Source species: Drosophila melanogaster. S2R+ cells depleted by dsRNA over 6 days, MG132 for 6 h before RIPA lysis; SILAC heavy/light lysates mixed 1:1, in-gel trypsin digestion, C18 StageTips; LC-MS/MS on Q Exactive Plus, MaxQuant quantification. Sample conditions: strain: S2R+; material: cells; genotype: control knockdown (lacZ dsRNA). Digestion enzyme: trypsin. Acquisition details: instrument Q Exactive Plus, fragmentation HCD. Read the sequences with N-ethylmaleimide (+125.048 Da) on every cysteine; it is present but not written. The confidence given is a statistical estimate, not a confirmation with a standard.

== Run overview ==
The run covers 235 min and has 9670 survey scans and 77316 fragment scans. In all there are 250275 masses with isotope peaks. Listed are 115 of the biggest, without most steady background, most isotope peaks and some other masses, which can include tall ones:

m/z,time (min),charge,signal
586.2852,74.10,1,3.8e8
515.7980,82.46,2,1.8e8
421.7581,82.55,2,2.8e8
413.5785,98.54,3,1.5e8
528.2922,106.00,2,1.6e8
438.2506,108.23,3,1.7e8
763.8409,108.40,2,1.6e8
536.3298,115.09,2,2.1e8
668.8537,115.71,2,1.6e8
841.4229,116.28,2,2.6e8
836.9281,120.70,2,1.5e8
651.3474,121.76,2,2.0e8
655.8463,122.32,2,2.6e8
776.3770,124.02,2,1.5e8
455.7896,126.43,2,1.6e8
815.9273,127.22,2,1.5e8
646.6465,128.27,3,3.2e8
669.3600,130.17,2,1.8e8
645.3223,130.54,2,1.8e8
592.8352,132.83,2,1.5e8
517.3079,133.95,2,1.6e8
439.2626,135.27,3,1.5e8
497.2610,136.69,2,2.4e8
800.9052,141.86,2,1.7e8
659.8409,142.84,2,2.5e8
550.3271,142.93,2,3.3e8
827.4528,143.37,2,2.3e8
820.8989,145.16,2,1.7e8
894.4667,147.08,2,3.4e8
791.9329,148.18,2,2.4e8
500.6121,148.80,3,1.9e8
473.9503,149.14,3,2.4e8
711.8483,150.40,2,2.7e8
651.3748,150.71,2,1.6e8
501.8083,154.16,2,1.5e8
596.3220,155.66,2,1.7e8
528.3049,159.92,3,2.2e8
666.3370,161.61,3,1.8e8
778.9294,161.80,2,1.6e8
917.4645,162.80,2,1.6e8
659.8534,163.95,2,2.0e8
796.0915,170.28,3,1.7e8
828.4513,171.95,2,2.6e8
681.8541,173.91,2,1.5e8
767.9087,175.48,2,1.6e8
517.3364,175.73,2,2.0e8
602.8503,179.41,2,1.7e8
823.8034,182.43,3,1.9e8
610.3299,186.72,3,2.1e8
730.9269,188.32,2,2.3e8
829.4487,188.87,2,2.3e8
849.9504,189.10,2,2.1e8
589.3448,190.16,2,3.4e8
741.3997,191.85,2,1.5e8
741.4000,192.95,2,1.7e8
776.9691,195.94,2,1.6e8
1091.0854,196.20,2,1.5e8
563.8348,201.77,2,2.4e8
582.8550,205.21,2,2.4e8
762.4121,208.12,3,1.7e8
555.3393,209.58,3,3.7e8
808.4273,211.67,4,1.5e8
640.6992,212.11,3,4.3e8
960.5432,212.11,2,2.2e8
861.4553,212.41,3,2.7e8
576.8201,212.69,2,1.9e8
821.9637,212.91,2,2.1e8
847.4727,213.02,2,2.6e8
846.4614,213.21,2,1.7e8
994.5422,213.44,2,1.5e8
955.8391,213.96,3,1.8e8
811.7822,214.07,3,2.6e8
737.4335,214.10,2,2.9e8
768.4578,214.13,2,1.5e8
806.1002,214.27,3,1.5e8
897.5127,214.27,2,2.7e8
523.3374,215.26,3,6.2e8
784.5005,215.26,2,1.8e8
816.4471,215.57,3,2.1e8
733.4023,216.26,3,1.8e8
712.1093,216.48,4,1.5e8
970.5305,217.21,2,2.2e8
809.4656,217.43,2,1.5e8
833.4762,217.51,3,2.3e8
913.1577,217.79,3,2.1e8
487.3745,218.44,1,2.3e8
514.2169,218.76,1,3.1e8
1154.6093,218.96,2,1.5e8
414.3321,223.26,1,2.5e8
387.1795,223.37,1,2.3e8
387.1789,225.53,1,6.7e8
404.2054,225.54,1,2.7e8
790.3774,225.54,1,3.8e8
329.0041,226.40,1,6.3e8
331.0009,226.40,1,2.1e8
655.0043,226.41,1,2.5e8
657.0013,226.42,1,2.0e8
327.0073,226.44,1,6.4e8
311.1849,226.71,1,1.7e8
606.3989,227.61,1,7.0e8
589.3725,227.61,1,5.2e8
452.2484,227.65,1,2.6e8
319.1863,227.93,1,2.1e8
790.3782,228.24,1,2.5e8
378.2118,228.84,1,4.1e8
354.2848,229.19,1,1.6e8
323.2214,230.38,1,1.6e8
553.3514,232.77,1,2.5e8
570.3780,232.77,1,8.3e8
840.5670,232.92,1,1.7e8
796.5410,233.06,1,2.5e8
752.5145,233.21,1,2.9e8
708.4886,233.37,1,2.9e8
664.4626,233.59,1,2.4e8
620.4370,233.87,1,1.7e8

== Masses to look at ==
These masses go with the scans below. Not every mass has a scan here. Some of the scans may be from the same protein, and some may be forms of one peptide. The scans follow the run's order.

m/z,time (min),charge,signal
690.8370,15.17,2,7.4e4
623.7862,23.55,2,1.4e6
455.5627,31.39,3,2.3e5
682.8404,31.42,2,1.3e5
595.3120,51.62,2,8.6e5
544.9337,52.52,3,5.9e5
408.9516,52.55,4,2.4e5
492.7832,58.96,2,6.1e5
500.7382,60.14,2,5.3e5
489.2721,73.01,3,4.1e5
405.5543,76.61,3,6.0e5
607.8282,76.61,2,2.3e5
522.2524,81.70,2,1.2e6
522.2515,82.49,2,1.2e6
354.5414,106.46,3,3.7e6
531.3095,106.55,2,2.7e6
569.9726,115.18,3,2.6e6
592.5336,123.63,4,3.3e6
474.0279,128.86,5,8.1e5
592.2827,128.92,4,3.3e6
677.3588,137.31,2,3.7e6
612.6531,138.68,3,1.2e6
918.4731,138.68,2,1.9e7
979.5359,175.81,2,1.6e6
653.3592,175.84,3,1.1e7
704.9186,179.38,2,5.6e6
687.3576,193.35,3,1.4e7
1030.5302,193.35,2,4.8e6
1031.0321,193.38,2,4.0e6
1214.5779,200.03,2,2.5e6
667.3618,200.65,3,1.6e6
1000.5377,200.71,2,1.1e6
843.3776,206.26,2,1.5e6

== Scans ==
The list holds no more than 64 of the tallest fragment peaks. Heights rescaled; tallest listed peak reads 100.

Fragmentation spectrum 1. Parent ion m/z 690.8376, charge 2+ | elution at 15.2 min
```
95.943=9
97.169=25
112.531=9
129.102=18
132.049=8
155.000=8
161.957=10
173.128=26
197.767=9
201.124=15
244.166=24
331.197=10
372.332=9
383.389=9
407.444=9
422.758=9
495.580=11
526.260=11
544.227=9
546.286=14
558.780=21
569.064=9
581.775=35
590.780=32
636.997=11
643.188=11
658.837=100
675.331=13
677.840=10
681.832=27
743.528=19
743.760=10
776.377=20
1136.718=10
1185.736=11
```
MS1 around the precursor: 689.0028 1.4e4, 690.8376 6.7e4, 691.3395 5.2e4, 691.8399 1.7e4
Assignment: TVEM[+15.9949]KTEGSASPK
Match confidence: near certain, 99%
From: Centrosomin (cnn, P54623)
Annotated peaks: 129.102 y1-18; 173.128 a2; 201.124 b2; 244.166 y2; 331.197 y3; 526.260 y10(2+); 546.286 y6; 558.780 y11-64(2+); 581.775 y11-18(2+); 590.780 y11(2+); 658.837 parent-64(2+); 675.331 y7; 681.832 parent-18(2+); 776.377 y8

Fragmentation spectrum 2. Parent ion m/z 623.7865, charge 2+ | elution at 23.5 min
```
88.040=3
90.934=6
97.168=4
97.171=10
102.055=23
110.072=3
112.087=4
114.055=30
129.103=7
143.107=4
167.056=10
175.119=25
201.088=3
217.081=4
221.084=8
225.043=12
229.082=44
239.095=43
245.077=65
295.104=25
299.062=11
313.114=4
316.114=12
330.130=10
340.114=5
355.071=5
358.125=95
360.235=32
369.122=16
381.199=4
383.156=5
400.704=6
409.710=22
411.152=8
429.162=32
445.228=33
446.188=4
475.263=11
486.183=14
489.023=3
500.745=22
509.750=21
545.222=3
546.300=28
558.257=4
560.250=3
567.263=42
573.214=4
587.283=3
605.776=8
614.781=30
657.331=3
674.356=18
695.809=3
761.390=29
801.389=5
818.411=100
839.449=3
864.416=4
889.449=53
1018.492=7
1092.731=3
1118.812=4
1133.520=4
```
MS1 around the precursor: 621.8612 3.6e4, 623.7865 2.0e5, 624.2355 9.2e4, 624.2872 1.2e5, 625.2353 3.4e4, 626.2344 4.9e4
Assignment: [+42.0106]-ADEAGSQADGKR
Match confidence: near certain, 99%
From: protein O-GlcNAcase (Oga, Q9VDC9)
Annotated peaks: 88.040 immonium D; 102.055 immonium E; 112.087 immonium R-17; 114.055 b1; 175.119 y1; 201.088 a2; 217.081 int DE-28; 229.082 b2; 245.077 int DE; 316.114 int DEA; 330.130 a3; 340.114 b3-18; 358.125 b3; 360.235 y3; 381.199 y7(2+); 400.704 y8-18(2+); 409.710 y8(2+); 411.152 b4-18; 429.162 b4; 445.228 y9(2+); 475.263 y4; 486.183 b5; 500.745 y10-18(2+); 509.750 y10(2+); 545.222 a6; 546.300 y5; 558.257 y11-18(2+); 567.263 y11(2+); 573.214 b6; 614.781 parent-18(2+); 657.331 y6-17; 674.356 y6; 761.390 y7; 801.389 y8-17; 818.411 y8; 889.449 y9; 1018.492 y10; 1133.520 y11

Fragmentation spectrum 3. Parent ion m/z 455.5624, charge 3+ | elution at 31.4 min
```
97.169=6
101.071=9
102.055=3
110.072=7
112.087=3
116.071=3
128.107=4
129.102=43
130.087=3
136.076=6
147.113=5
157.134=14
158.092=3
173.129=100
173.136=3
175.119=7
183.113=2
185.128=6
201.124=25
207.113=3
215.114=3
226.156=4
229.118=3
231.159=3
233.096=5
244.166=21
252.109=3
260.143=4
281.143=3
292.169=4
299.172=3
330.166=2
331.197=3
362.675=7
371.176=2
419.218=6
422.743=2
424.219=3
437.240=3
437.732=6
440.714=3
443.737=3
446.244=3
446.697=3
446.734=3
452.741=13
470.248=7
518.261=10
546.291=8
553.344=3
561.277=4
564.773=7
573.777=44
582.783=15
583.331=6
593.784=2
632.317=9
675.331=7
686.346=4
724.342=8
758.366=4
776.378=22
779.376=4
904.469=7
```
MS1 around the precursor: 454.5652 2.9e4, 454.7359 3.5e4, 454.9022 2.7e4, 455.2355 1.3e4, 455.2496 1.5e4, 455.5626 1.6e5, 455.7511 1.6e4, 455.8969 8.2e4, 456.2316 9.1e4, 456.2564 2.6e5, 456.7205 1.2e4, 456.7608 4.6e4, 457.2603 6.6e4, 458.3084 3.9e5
Relative to scan 1, the neutral mass is about 16.00 Da lighter. Shared peaks include scan 1's b2, y2, y3, y6, y7 and y8. Moved by the same mass, divided by the ion's charge: that scan's y10(2+) to 518.261, y11(2+) to 582.783.
Assignment: TVEMKTEGSASPK
Match confidence: near certain, 99%
From: Centrosomin (cnn, P54623)
Annotated peaks: 102.055 immonium E; 129.102 y1-18; 130.087 y1-17; 147.113 y1; 173.129 a2; 183.113 b2-18; 201.124 b2; 226.156 y2-18; 229.118 int VE; 244.166 y2; 260.143 int MK; 330.166 b3; 331.197 y3; 443.737 y9-18(2+); 452.741 y9(2+); 518.261 y10(2+); 546.291 y6; 573.777 y11-18(2+); 582.783 y11(2+); 632.317 y12(2+); 675.331 y7; 758.366 y8-18; 776.378 y8; 904.469 y9

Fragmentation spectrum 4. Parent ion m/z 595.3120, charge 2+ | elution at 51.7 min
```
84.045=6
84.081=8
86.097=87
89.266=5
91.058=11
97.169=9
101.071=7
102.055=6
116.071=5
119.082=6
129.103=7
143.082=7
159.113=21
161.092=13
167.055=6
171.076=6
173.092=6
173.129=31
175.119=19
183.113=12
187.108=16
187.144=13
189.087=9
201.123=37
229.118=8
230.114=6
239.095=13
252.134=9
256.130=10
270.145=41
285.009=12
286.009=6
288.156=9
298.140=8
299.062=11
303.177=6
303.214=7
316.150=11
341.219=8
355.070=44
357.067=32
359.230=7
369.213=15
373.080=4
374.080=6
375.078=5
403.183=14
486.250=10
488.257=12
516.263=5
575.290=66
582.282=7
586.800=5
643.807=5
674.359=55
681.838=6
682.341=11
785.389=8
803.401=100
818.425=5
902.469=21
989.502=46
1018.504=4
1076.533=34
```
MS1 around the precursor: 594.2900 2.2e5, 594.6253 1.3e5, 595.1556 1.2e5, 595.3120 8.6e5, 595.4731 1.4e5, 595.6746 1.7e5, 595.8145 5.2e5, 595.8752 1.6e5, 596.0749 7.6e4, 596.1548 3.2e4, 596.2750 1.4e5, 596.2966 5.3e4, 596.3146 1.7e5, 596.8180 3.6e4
Assignment: ISSVEVSNAQR
Match confidence: near certain, 99%
From: Centrosomin (cnn, P54623)
Annotated peaks: 84.045 immonium E-18; 86.097 immonium L/I; 101.071 immonium Q; 102.055 immonium E; 159.113 int SV-28; 173.129 a2; 175.119 y1; 183.113 b2-18; 187.108 int SV; 201.123 b2; 229.118 int VE; 270.145 b3-18; 288.156 b3; 298.140 int SVE-18; 303.177 y2; 316.150 int SVE; 369.213 b4-18; 403.183 int SSVE; 486.250 y9-18(2+); 488.257 y4; 516.263 b5; 575.290 y5; 586.800 parent-17(2+); 674.359 y6; 785.389 y7-18; 803.401 y7; 902.469 y8; 989.502 y9; 1076.533 y10

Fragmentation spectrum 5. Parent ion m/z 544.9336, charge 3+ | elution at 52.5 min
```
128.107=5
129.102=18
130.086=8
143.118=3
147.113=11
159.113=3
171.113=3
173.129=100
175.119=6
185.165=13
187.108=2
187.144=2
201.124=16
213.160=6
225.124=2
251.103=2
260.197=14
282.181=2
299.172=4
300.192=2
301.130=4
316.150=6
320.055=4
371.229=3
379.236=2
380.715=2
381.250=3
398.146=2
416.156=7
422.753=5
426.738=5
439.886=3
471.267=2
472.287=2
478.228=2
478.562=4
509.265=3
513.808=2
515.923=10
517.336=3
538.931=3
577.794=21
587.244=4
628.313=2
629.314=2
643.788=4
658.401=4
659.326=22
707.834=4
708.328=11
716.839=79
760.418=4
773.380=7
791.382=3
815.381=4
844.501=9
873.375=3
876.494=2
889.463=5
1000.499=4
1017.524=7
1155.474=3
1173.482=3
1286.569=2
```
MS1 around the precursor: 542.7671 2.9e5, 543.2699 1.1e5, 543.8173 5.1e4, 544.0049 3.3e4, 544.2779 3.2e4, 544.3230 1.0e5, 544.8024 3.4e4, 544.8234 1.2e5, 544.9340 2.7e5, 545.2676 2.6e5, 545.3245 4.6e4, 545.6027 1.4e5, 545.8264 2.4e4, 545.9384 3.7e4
Assignment: SLDYHQENEKELK
Match confidence: near certain, 99%
From: Centrosomin (cnn, P54623)
Annotated peaks: 129.102 y1-18; 130.086 y1-17; 147.113 y1; 173.129 a2; 201.124 b2; 260.197 y2; 301.130 int YH; 316.150 b3; 371.229 y3-18; 380.715 y6(2+); 416.156 int DYH; 439.886 y10(3+); 478.228 y11(3+); 478.562 y11(3+) iso1; 509.265 y8(2+); 515.923 y12(3+); 517.336 y4; 538.931 parent-18(3+); 577.794 y9(2+); 659.326 y10(2+); 707.834 y11-18(2+); 708.328 y11-17(2+); 716.839 y11(2+); 760.418 y6; 773.380 y12(2+); 873.375 b7; 889.463 y7; 1000.499 y8-17; 1017.524 y8

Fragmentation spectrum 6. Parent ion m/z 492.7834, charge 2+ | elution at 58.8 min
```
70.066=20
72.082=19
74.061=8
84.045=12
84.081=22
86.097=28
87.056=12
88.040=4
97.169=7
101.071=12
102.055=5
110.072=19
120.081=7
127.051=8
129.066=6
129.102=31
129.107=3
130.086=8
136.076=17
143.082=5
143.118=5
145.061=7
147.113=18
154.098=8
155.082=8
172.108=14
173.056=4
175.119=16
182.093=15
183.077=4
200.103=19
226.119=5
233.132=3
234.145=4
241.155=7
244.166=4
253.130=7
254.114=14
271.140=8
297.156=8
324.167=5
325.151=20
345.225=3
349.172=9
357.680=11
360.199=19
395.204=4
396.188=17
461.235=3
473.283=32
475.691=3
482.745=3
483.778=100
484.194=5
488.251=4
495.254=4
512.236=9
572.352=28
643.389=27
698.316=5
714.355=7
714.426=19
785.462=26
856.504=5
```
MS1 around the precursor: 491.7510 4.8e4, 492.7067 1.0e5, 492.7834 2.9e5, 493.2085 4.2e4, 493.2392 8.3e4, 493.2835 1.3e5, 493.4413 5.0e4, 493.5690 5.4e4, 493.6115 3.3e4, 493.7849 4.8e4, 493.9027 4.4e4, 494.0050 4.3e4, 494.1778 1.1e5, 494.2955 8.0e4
Assignment: QAAAAVLGQR
Match confidence: near certain, 99%
From: Centrosomin (cnn, P54623)
Annotated peaks: 72.082 immonium V; 84.045 immonium Q-17; 86.097 immonium L/I; 101.071 a1; 143.082 int AA; 172.108 a2; 175.119 y1; 182.093 b2-18; 183.077 b2-17; 200.103 b2; 253.130 b3-18; 254.114 b3-17; 271.140 b3; 324.167 b4-18; 325.151 b4-17; 360.199 y3; 395.204 b5-18; 396.188 b5-17; 473.283 y4; 483.778 parent-18(2+); 495.254 b6-17; 572.352 y5; 643.389 y6; 714.426 y7; 785.462 y8; 856.504 y9

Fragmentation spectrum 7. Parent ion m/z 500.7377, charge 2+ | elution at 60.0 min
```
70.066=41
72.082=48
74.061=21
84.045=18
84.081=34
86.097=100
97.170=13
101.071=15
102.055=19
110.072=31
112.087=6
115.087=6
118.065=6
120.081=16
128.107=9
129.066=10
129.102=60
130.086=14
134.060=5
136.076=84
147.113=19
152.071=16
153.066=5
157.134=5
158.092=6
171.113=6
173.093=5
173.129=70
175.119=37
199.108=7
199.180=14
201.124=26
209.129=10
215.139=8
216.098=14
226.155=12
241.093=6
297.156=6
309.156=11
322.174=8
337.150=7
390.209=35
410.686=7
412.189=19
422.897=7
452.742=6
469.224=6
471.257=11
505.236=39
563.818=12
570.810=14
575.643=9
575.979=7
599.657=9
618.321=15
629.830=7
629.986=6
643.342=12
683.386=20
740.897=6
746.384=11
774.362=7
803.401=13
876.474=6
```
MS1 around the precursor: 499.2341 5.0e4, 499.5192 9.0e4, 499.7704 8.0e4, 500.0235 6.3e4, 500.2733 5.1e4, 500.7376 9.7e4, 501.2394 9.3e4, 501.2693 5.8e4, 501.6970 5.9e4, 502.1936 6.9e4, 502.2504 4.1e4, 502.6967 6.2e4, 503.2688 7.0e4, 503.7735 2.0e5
Assignment: no confident match

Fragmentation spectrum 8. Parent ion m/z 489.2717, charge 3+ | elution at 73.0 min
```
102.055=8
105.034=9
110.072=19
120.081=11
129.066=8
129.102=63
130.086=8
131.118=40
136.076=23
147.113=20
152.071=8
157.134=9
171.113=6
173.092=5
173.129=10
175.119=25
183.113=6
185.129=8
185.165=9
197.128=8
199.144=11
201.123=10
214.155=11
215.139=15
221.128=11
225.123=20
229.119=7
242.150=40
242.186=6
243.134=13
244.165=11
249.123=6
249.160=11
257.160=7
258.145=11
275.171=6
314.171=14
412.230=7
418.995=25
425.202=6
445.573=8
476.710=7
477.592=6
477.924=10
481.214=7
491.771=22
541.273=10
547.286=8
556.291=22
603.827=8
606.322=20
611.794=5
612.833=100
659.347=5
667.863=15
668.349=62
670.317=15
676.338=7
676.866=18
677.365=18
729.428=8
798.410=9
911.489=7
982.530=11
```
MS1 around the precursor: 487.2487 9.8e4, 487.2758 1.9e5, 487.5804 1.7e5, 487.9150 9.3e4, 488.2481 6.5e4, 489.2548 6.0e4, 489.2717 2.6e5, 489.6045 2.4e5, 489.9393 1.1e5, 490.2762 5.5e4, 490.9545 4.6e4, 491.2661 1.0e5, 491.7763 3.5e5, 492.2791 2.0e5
Assignment: LQLEALKEEHQK
Match confidence: near certain, 99%
From: Centrosomin (cnn, P54623)
Annotated peaks: 102.055 immonium E; 110.072 immonium H; 129.102 y1-18; 130.086 y1-17; 147.113 y1; 157.134 int AL-28; 185.129 int AL; 214.155 a2; 215.139 int LE-28; 225.123 b2-17; 242.150 b2; 242.186 int LK; 243.134 int LE; 257.160 y2-18; 258.145 y2-17; 275.171 y2; 314.171 int LEA; 412.230 y3; 491.771 y8(2+); 541.273 y4; 547.286 y9-18(2+); 556.291 y9(2+); 603.827 y10-18(2+); 612.833 y10(2+); 667.863 y11-18(2+); 668.349 y11-17(2+); 670.317 y5; 676.866 y11(2+); 677.365 y11(2+) iso1; 798.410 y6; 911.489 y7; 982.530 y8

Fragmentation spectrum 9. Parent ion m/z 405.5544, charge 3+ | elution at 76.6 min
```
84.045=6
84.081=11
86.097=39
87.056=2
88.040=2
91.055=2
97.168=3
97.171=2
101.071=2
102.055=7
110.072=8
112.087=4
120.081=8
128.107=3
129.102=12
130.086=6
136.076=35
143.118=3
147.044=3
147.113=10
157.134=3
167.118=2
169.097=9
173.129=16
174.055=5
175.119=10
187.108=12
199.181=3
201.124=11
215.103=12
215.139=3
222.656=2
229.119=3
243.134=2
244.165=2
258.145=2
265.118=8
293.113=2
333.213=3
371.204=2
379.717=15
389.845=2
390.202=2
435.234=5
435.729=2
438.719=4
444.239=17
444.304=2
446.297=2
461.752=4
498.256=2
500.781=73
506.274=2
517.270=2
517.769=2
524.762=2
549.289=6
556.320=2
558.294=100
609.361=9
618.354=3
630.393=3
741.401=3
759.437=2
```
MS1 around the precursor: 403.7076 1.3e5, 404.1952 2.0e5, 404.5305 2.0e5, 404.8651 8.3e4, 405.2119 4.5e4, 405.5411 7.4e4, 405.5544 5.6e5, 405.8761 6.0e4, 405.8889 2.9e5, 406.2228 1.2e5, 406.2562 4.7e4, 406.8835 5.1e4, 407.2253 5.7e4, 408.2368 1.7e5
Assignment: VDLENAELRR
Match confidence: near certain, 99%
From: Centrosomin (cnn, P54623)
Annotated peaks: 84.045 immonium E-18; 86.097 immonium L/I; 87.056 immonium N; 88.040 immonium D; 102.055 immonium E; 112.087 immonium R-17; 175.119 y1; 187.108 a2; 201.124 int DL-28; 215.103 b2; 215.139 int LE-28; 222.656 y3(2+); 229.119 int DL; 243.134 int LE; 371.204 y6-17(2+); 379.717 y6(2+); 435.234 y7-18(2+); 435.729 y7-17(2+); 444.239 y7(2+); 444.304 y3; 500.781 y8(2+); 549.289 y9-18(2+); 556.320 y4-17; 558.294 y9(2+); 741.401 y6-17

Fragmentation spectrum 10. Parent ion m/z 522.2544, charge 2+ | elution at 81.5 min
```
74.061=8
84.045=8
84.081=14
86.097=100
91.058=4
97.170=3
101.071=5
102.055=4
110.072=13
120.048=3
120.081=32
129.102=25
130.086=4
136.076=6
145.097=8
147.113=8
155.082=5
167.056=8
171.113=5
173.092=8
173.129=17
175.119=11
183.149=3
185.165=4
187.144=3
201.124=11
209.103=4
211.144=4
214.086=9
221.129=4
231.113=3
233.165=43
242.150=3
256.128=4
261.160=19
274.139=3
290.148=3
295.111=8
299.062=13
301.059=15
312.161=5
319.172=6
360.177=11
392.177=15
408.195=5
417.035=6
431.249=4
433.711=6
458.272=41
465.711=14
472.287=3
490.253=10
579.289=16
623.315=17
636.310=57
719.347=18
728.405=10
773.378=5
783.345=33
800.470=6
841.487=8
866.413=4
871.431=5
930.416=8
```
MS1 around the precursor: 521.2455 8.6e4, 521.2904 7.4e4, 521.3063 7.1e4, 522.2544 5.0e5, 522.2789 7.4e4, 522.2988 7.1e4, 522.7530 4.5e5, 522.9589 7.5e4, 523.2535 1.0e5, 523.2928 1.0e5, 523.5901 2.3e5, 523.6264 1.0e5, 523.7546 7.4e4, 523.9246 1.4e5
Assignment: IFM[+15.9949]GPYSGR
Match confidence: near certain, 99%
From: protein O-GlcNAcase (Oga, Q9VDC9)
Annotated peaks: 86.097 immonium L/I; 120.081 immonium F; 136.076 immonium Y; 155.082 int GP; 175.119 y1; 233.165 a2; 261.160 b2; 290.148 y5(2+); 295.111 int FM[+15.9949]; 319.172 y3; 360.177 y7-64(2+); 392.177 y7(2+); 408.195 b3; 433.711 y8-64(2+); 465.711 y8(2+); 490.253 parent-64(2+); 579.289 y5; 636.310 y6; 719.347 y7-64; 783.345 y7; 866.413 y8-64; 930.416 y8

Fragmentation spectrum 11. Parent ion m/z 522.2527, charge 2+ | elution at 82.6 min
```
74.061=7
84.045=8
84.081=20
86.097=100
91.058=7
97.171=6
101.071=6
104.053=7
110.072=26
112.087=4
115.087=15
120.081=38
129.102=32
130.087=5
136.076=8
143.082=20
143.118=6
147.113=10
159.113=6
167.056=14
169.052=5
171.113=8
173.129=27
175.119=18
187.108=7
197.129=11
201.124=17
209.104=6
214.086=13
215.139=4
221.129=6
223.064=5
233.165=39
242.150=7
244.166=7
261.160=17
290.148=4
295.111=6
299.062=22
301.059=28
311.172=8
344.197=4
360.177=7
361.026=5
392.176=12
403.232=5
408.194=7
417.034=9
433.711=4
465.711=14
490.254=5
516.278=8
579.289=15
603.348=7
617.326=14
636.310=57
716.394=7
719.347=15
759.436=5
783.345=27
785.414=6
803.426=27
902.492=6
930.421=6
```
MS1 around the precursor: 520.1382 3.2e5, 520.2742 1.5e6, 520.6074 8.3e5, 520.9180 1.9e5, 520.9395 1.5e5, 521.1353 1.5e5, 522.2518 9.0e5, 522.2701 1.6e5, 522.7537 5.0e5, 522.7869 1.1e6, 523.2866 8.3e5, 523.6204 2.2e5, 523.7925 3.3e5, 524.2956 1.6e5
The same precursor as scan 10. Shared peaks include that scan's y1, y5, y5(2+), y6, y7, y7(2+), y8 and y8(2+).
Assignment: IFM[+15.9949]GPYSGR
Match confidence: near certain, 99%
From: protein O-GlcNAcase (Oga, Q9VDC9)
Annotated peaks: 86.097 immonium L/I; 104.053 immonium M; 112.087 immonium R-17; 120.081 immonium F; 136.076 immonium Y; 175.119 y1; 233.165 a2; 261.160 b2; 290.148 y5(2+); 295.111 int FM[+15.9949]; 344.197 b3-64; 360.177 y7-64(2+); 392.176 y7(2+); 408.194 b3; 433.711 y8-64(2+); 465.711 y8(2+); 490.254 parent-64(2+); 579.289 y5; 636.310 y6; 719.347 y7-64; 783.345 y7; 930.421 y8

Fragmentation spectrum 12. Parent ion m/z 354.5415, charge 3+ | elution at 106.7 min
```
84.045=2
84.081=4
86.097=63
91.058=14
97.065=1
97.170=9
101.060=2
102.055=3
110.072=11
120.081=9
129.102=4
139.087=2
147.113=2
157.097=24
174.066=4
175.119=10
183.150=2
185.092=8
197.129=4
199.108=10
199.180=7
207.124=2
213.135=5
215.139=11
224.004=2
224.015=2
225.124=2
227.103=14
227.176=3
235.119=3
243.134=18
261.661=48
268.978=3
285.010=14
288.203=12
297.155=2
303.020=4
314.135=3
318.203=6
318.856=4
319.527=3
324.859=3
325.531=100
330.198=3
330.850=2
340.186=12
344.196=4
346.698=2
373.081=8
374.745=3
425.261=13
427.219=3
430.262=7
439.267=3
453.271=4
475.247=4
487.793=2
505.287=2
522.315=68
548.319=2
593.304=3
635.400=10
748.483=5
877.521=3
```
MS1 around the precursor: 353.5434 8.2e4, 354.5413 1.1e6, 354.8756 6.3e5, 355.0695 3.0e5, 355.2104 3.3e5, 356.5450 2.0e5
Assignment: SPELIPHLR
Match confidence: near certain, 99%
From: protein O-GlcNAcase (Oga, Q9VDC9)
Annotated peaks: 84.045 immonium E-18; 86.097 immonium L/I; 102.055 immonium E; 110.072 immonium H; 157.097 a2; 175.119 y1; 185.092 b2; 199.108 int PE-28; 199.180 int LI-28; 207.124 int PH-28; 213.135 y3(2+); 215.139 int EL-28; 225.124 int EL-18; 227.103 int PE; 227.176 int LI; 235.119 int PH; 243.134 int EL; 261.661 y4(2+); 288.203 y2; 314.135 b3; 318.203 y5(2+); 325.531 y8(3+); 340.186 int PEL; 374.745 y6(2+); 425.261 y3; 427.219 b4; 430.262 y7-18(2+); 439.267 y7(2+); 453.271 int PELI; 487.793 y8(2+); 505.287 y4-17; 522.315 y4; 635.400 y5; 748.483 y6; 877.521 y7

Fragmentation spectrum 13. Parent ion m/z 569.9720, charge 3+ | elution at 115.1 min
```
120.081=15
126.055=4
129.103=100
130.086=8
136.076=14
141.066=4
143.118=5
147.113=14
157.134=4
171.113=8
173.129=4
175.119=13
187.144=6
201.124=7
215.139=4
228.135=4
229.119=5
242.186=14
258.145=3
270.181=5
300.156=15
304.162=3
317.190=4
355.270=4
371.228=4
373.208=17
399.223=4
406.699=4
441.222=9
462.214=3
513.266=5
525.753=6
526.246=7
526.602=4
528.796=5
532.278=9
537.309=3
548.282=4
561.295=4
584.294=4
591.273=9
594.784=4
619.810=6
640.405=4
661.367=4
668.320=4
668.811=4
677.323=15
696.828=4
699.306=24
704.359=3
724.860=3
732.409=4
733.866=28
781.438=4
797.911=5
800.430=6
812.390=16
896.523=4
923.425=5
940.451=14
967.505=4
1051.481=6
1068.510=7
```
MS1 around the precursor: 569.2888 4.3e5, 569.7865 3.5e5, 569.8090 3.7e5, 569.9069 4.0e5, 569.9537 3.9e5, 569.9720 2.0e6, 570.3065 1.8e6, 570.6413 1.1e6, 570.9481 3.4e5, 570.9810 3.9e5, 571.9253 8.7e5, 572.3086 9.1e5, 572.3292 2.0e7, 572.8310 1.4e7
Assignment: LKLDAVQQLEEHER
Match confidence: near certain, 99%
From: Centrosomin (cnn, P54623)
Annotated peaks: 175.119 y1; 242.186 b2; 300.156 int LDA; 304.162 y2; 355.270 b3; 399.223 int LDAV; 406.699 y6(2+); 441.222 y3; 462.214 y7-17(2+); 525.753 y8-18(2+); 526.246 y8-17(2+); 532.278 y13(3+); 584.294 y9(2+); 619.810 y10(2+); 640.405 b6; 668.320 y11-18(2+); 668.811 y11-17(2+); 677.323 y11(2+); 699.306 y5; 724.860 y12-18(2+); 733.866 y12(2+); 797.911 y13(2+); 812.390 y6; 896.523 b8; 923.425 y7-17; 940.451 y7; 1051.481 y8-17; 1068.510 y8

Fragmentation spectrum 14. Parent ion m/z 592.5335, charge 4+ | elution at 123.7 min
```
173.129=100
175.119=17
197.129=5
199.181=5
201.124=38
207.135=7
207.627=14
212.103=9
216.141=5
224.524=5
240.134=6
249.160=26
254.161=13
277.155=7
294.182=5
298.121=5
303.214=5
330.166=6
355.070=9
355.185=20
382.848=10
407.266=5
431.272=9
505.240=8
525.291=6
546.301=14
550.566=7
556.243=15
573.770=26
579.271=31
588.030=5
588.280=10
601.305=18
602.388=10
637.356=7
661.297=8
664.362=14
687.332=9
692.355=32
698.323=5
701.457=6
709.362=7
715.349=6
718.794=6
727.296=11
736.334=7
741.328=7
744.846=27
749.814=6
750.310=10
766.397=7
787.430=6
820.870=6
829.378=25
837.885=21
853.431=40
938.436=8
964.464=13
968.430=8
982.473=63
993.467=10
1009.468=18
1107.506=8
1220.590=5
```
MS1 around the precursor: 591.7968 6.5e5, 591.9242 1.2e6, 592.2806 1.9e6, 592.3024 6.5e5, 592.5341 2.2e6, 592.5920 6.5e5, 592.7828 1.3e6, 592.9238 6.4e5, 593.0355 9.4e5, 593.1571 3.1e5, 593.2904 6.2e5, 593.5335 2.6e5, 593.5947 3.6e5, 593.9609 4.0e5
Assignment: RPPCIWDNLHANDYDQKR isolated at M+1
Match confidence: near certain, 99%
From: protein O-GlcNAcase (Oga, Q9VDC9)
Annotated peaks: 175.119 y1; 207.627 y3-17(2+); 216.141 y3(2+); 254.161 b2; 303.214 y2; 355.185 y5(2+); 382.848 y9(3+); 431.272 y3; 505.240 y8(2+); 546.301 y4; 573.770 y9(2+); 579.271 b4; 588.030 parent-17(4+); 588.280 parent-17(4+) iso1; 664.362 a5; 687.332 y11(2+); 692.355 b5; 709.362 y5; 736.334 y12-17(2+); 744.846 y12(2+); 820.870 b13-17(2+); 829.378 b13(2+); 837.885 y13(2+); 938.436 y7; 968.430 b15(2+); 993.467 b7; 1009.468 y8; 1107.506 b8; 1220.590 b9

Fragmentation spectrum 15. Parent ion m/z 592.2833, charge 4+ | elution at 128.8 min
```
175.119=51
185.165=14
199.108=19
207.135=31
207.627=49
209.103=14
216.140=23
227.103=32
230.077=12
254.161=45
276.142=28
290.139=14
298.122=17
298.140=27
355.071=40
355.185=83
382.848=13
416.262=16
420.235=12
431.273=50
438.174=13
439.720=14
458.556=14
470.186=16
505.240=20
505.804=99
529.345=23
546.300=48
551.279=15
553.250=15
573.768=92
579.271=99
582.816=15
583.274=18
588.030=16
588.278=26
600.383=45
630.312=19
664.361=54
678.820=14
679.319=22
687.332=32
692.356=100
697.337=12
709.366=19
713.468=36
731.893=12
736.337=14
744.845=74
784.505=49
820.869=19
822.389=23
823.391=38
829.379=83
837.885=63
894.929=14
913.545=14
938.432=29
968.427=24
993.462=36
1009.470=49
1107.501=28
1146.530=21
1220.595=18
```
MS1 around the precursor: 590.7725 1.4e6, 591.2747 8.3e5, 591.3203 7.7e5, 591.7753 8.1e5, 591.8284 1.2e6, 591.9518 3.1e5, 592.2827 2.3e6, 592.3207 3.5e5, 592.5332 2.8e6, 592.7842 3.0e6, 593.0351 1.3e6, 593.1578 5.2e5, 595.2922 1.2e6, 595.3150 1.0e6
Assignment: RPPCIWDNLHANDYDQKR
Match confidence: near certain, 99%
From: protein O-GlcNAcase (Oga, Q9VDC9)
Annotated peaks: 175.119 y1; 207.627 y3-17(2+); 209.103 int HA; 216.140 y3(2+); 230.077 int DN; 254.161 b2; 290.139 b4(2+); 355.185 y5(2+); 382.848 y9(3+); 431.273 y3; 438.174 int HAND; 439.720 b6(2+); 458.556 y11(3+); 505.240 y8(2+); 546.300 y4; 551.279 a4; 573.768 y9(2+); 579.271 b4; 588.030 parent-17(4+); 588.278 parent-17(4+) iso1; 630.312 y10(2+); 664.361 a5; 678.820 y11-17(2+); 679.319 y11-17(2+) iso1; 687.332 y11(2+); 692.356 b5; 709.366 y5; 736.337 y12-17(2+); 744.845 y12(2+); 820.869 b13-17(2+); 829.379 b13(2+); 837.885 y13(2+); 938.432 y7; 968.427 b15(2+); 993.462 b7; 1009.470 y8; 1107.501 b8; 1146.530 y9; 1220.595 b9

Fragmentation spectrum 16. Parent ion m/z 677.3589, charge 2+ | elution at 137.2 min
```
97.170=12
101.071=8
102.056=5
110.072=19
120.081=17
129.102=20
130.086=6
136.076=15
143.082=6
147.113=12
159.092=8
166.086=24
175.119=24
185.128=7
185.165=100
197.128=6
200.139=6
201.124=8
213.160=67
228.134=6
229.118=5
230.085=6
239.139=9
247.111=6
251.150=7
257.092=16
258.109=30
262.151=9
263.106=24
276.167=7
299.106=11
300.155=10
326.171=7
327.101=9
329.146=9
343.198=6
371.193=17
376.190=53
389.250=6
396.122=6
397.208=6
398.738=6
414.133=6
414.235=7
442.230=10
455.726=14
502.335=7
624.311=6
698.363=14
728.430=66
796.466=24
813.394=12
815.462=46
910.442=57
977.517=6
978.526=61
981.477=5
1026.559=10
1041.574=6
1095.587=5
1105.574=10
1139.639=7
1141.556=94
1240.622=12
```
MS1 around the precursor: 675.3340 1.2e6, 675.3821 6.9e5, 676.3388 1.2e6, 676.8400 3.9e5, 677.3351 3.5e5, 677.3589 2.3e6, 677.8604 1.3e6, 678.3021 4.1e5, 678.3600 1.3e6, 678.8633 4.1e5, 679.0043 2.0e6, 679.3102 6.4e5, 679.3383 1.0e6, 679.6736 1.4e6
Assignment: unknown

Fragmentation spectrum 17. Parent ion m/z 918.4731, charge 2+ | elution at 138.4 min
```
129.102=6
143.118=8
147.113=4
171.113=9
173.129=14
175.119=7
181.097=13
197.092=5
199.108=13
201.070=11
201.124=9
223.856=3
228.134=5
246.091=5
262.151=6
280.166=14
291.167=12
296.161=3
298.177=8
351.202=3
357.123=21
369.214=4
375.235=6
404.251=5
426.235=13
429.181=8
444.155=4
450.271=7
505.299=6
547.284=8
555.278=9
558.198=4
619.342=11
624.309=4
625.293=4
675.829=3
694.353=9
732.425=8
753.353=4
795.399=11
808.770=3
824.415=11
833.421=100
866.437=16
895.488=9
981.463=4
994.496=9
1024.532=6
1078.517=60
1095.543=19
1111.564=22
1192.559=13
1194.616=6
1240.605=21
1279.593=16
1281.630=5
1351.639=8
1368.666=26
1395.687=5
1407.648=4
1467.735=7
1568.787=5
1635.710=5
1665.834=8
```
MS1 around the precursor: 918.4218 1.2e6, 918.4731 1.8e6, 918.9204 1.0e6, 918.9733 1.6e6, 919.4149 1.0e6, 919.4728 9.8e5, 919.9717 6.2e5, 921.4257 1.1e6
Assignment: AVPTVQESEYLNTLGSK
Match confidence: near certain, 99%
From: protein O-GlcNAcase (Oga, Q9VDC9)
Annotated peaks: 129.102 y1-18; 143.118 a2; 147.113 y1; 171.113 b2; 173.129 int TV-28; 181.097 int PT-18; 199.108 int PT; 201.124 int TV; 228.134 int VQ; 280.166 int VPT-18; 291.167 y3; 298.177 int VPT; 351.202 b4-18; 369.214 b4; 404.251 y4; 426.235 int PTVQ; 450.271 b5-18; 505.299 y5; 547.284 y10-18(2+); 555.278 int PTVQE; 619.342 y6; 675.829 y12-18(2+); 732.425 y7; 824.415 y15-18(2+); 833.421 y15(2+); 895.488 y8; 1024.532 y9; 1111.564 y10; 1240.605 y11; 1351.639 y12-17; 1368.666 y12; 1467.735 y13; 1568.787 y14; 1665.834 y15

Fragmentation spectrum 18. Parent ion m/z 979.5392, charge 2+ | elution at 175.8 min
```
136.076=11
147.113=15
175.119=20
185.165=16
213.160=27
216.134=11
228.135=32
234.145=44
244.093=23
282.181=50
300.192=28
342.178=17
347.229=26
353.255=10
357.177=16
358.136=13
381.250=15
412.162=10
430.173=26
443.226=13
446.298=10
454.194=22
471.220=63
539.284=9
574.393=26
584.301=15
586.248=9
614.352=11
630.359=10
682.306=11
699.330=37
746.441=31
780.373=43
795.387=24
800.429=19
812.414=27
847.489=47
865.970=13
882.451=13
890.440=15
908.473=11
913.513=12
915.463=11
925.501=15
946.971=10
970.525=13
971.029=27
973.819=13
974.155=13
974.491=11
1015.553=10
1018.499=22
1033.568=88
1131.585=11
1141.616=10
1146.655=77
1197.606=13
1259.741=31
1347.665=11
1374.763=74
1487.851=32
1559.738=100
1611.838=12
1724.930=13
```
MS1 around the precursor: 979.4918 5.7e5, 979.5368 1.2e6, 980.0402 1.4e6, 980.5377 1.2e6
Assignment: LNNEIDILWTGDKVISK
Match confidence: very likely, 90%
From: protein O-GlcNAcase (Oga, Q9VDC9)
Annotated peaks: 147.113 y1; 185.165 int VI-28; 213.160 int VI; 216.134 y2-18; 228.135 b2; 234.145 y2; 244.093 int NE; 282.181 int VIS-18; 300.192 int VIS; 342.178 b3; 347.229 y3; 357.177 int NEI; 358.136 int NNE; 443.226 a4; 446.298 y4; 454.194 b4-17; 471.220 b4; 574.393 y5; 584.301 b5; 682.306 b6-17; 699.330 b6; 746.441 y7; 795.387 b7-17; 800.429 y14-17(2+); 812.414 b7; 847.489 y8; 865.970 y15(2+); 908.473 b8-17; 925.501 b8; 970.525 parent-18(2+); 971.029 parent-17(2+); 1015.553 y9-18; 1033.568 y9; 1146.655 y10; 1259.741 y11; 1374.763 y12; 1487.851 y13; 1611.838 b14; 1724.930 b15

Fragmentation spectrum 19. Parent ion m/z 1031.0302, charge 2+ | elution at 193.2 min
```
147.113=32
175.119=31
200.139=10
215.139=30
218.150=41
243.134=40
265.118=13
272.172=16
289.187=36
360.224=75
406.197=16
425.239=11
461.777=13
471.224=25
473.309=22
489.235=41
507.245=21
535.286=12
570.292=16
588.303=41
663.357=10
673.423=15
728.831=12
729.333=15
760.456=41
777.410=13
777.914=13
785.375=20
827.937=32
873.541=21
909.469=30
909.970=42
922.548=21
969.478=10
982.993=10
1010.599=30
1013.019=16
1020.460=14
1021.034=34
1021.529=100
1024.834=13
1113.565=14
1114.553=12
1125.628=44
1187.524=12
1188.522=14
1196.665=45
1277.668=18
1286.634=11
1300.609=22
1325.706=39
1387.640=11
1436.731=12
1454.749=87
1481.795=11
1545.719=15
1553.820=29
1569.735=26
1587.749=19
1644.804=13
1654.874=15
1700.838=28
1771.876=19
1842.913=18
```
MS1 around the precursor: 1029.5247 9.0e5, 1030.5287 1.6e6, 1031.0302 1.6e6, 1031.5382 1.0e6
Assignment: ELYTVEEADHLSSLIAAAK isolated at M+1
Match confidence: near certain, 99%
From: protein O-GlcNAcase (Oga, Q9VDC9)
Annotated peaks: 147.113 y1; 200.139 y2-18; 215.139 a2; 218.150 y2; 243.134 b2; 265.118 int YT; 289.187 y3; 360.224 y4; 406.197 b3; 473.309 y5; 489.235 b4-18; 507.245 b4; 588.303 b5-18; 663.357 y13(2+); 673.423 y7; 728.831 b13-18(2+); 729.333 b13-18(2+) iso1; 760.456 y8; 777.410 y15(2+); 777.914 y15(2+) iso1; 785.375 b14-18(2+); 827.937 y16(2+); 873.541 y9; 909.469 y17(2+); 909.970 y17(2+) iso1; 1010.599 y10; 1021.529 parent-18(2+); 1125.628 y11; 1187.524 b10; 1188.522 b10 iso1; 1196.665 y12; 1300.609 b11; 1325.706 y13; 1387.640 b12; 1436.731 y14-18; 1454.749 y14; 1553.820 y15; 1569.735 b14-18; 1587.749 b14; 1654.874 y16; 1700.838 b15; 1771.876 b16; 1842.913 b17

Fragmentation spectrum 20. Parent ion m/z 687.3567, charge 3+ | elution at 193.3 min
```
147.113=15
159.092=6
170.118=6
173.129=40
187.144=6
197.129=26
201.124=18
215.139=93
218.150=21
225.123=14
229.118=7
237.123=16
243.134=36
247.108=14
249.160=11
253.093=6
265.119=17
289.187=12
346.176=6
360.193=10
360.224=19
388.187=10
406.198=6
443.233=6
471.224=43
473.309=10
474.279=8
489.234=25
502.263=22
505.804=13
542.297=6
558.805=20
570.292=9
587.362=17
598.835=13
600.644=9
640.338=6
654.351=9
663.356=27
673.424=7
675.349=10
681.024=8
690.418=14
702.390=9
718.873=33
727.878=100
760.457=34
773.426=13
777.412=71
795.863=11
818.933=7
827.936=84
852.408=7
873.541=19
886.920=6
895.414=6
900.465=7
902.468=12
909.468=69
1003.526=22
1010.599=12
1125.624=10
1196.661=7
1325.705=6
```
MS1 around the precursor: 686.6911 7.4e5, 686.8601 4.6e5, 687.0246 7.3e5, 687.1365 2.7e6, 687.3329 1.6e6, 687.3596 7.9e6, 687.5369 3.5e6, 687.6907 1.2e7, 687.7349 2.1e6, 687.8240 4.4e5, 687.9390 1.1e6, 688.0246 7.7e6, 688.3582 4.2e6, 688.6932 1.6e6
Assignment: ELYTVEEADHLSSLIAAAK
Match confidence: near certain, 99%
From: protein O-GlcNAcase (Oga, Q9VDC9)
Annotated peaks: 147.113 y1; 201.124 y2-17; 215.139 a2; 218.150 y2; 225.123 b2-18; 229.118 int VE; 237.123 int YT-28; 243.134 b2; 247.108 int YT-18; 253.093 int DH; 265.119 int YT; 289.187 y3; 360.224 y4; 388.187 b3-18; 406.198 b3; 473.309 y5; 489.234 b4-18; 505.804 y10(2+); 598.835 y12(2+); 654.351 y13-18(2+); 663.356 y13(2+); 673.424 y7; 718.873 y14-18(2+); 727.878 y14(2+); 760.457 y8; 777.412 y15(2+); 818.933 y16-18(2+); 827.936 y16(2+); 873.541 y9; 900.465 y17-18(2+); 909.468 y17(2+); 1010.599 y10; 1125.624 y11; 1196.661 y12; 1325.705 y13
Probable co-eluting peptide: SITLHDTATCGLHDLSSQFYLTEADIGKNR, 5+, precursor 687.14. Ions: 474.279 y4; 587.362 y5; 702.390 y6; 773.426 y7; 902.468 y8

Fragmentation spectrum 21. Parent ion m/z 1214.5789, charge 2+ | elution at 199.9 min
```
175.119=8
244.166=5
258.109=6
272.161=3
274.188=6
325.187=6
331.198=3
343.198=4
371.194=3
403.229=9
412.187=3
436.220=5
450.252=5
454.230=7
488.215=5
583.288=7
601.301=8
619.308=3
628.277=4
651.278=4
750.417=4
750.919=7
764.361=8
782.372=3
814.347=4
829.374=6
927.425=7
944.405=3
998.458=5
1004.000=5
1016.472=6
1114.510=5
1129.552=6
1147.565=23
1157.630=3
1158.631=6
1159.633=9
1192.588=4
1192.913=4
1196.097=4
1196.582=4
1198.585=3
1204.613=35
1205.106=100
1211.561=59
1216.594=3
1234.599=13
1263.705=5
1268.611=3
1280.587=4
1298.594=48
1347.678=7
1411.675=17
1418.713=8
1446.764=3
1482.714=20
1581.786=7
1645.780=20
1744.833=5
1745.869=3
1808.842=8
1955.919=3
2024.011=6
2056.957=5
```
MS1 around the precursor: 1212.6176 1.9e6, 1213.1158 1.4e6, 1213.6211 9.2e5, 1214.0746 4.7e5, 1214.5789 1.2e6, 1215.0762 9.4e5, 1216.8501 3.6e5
Assignment: EAGITFYYALSPGLDM[+15.9949]TYSSPK isolated at M+1
Match confidence: near certain, 99%
From: protein O-GlcNAcase (Oga, Q9VDC9)
Annotated peaks: 244.166 y2; 258.109 b3; 272.161 int GIT; 331.198 y3; 343.198 a4; 371.194 b4; 412.187 int TFY; 454.230 b5-18; 601.301 b6-18; 619.308 b6; 764.361 b7-18; 782.372 b7; 829.374 y7; 927.425 b8-18; 944.405 y8; 998.458 b9-18; 1016.472 b9; 1114.510 y10; 1129.552 b10; 1147.565 y11-64; 1198.585 b11-18; 1211.561 y11; 1216.594 b11; 1234.599 y12-64; 1280.587 y12-18; 1298.594 y12; 1347.678 y13-64; 1411.675 y13; 1418.713 y14-64; 1482.714 y14; 1581.786 y15-64; 1645.780 y15; 1744.833 y16-64; 1808.842 y16; 1955.919 y17; 2056.957 y18

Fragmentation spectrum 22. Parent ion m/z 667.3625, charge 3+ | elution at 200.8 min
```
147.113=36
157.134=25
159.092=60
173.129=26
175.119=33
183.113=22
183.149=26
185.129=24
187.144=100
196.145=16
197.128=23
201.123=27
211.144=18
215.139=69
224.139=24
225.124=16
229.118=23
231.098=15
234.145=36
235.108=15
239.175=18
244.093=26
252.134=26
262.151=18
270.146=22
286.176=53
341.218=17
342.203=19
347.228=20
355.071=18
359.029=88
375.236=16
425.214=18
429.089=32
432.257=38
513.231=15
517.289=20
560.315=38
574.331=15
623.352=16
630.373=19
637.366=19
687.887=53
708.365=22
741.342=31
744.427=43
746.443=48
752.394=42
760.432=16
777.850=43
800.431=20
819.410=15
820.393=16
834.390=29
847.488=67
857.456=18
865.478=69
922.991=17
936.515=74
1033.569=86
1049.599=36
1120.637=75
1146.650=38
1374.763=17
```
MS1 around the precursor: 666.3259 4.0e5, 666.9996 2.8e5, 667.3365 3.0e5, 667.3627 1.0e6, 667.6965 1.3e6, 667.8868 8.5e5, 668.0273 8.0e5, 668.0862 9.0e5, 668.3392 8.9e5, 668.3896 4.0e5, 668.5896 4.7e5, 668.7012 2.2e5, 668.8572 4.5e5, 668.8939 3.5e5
Against scan 18, this peptide measures about 42.00 Da heavier. Recurring here: that scan's y1, y2, y3, y7, y8, y9, y10 and y12. Moved by the same mass: that scan's b4 to 513.231, b6 to 741.342.
Assignment: [+42.0106]-LNNEIDILWTGDKVISK
Match confidence: very likely, 85%
From: protein O-GlcNAcase (Oga, Q9VDC9)
Annotated peaks: 147.113 y1; 159.092 immonium W; 215.139 y4-17(2+); 234.145 y2; 252.134 b2-18; 270.146 b2; 342.203 int IDI; 347.228 y3; 513.231 b4; 517.289 y9(2+); 630.373 y11(2+); 687.887 y12(2+); 741.342 b6; 744.427 y13(2+); 746.443 y7; 800.431 y14-17(2+); 847.488 y8; 857.456 y15-17(2+); 922.991 y16(2+); 1033.569 y9; 1146.650 y10; 1374.763 y12

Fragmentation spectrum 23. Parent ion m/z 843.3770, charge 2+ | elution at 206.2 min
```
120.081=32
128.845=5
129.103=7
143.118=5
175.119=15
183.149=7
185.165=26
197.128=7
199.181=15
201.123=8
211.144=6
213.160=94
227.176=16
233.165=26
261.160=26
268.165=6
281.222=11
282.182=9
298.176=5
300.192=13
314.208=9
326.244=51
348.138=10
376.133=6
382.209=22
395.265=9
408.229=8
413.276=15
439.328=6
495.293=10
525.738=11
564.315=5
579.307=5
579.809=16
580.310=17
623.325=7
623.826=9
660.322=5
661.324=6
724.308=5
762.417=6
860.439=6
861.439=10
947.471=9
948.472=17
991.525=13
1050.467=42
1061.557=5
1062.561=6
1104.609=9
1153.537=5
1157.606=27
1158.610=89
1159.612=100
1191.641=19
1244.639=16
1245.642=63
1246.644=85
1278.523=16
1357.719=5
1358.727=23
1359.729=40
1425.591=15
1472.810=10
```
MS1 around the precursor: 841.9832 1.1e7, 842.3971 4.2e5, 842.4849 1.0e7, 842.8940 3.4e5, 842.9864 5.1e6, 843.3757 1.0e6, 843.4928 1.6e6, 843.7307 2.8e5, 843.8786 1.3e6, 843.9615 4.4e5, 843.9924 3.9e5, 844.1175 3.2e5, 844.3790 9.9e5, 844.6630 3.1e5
Assignment: FLFCPTQYCASR
Match confidence: very likely, 90%
From: protein O-GlcNAcase (Oga, Q9VDC9)
Annotated peaks: 120.081 immonium F; 175.119 y1; 233.165 a2; 261.160 b2; 408.229 b3; 525.738 y8(2+); 724.308 y5; 1050.467 y8; 1278.523 y9; 1425.591 y10
Probable co-eluting peptide: VLIISPLSTVNNWAR, 2+, precursor 841.98. Ions: 213.160 b2; 326.244 b3; 439.328 b4; 660.322 y5; 860.439 y7; 947.471 y8; 1157.606 y10; 1244.639 y11; 1357.719 y12

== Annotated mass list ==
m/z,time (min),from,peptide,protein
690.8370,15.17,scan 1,TVEM[+15.9949]KTEGSASPK,cnn
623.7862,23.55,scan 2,[+42.0106]-ADEAGSQADGKR,Oga
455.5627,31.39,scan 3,TVEMKTEGSASPK,cnn
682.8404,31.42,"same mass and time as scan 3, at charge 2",TVEMKTEGSASPK,cnn
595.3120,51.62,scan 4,ISSVEVSNAQR,cnn
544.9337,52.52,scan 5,SLDYHQENEKELK,cnn
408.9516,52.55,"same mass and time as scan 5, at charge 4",SLDYHQENEKELK,cnn
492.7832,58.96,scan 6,QAAAAVLGQR,cnn
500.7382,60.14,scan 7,unlabelled,-
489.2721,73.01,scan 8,LQLEALKEEHQK,cnn
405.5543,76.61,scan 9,VDLENAELRR,cnn
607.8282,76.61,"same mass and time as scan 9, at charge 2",VDLENAELRR,cnn
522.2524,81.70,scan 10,IFM[+15.9949]GPYSGR,Oga
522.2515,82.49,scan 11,IFM[+15.9949]GPYSGR,Oga
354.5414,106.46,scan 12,SPELIPHLR,Oga
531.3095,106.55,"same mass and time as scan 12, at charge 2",SPELIPHLR,Oga
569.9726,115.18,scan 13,LKLDAVQQLEEHER,cnn
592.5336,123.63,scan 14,RPPCIWDNLHANDYDQKR isolated at M+1,Oga
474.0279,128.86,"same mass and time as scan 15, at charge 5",RPPCIWDNLHANDYDQKR,Oga
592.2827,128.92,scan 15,RPPCIWDNLHANDYDQKR,Oga
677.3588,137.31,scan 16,unlabelled,-
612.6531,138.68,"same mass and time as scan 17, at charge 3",AVPTVQESEYLNTLGSK,Oga
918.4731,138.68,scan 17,AVPTVQESEYLNTLGSK,Oga
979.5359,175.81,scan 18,LNNEIDILWTGDKVISK,Oga
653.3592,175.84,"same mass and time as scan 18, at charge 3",LNNEIDILWTGDKVISK,Oga
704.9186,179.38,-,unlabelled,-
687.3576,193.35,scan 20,ELYTVEEADHLSSLIAAAK,Oga
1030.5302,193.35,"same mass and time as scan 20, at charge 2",ELYTVEEADHLSSLIAAAK,Oga
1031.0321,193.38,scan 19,ELYTVEEADHLSSLIAAAK isolated at M+1,Oga
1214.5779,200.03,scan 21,EAGITFYYALSPGLDM[+15.9949]TYSSPK isolated at M+1,Oga
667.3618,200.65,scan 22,[+42.0106]-LNNEIDILWTGDKVISK,Oga
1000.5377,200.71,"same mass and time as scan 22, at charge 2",[+42.0106]-LNNEIDILWTGDKVISK,Oga
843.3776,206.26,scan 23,FLFCPTQYCASR,Oga

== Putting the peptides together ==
- Scans 1, 3, 4, 5, 6, 8, 9 and 13: 7 peptides of Centrosomin (cnn, P54623). These scans cover residues 1026-1039, 1068-1080, 1130-1141, 1178-1187, 1204-1214, 1219-1231 and 1259-1268 of its 1320 residues.
- Scans 2, 10, 11, 12, 14, 15, 17, 18, 19, 20, 21, 22 and 23: 9 peptides of protein O-GlcNAcase (Oga, Q9VDC9). These scans cover residues 2-13, 67-107, 169-214 and 230-265 of its 1019 residues.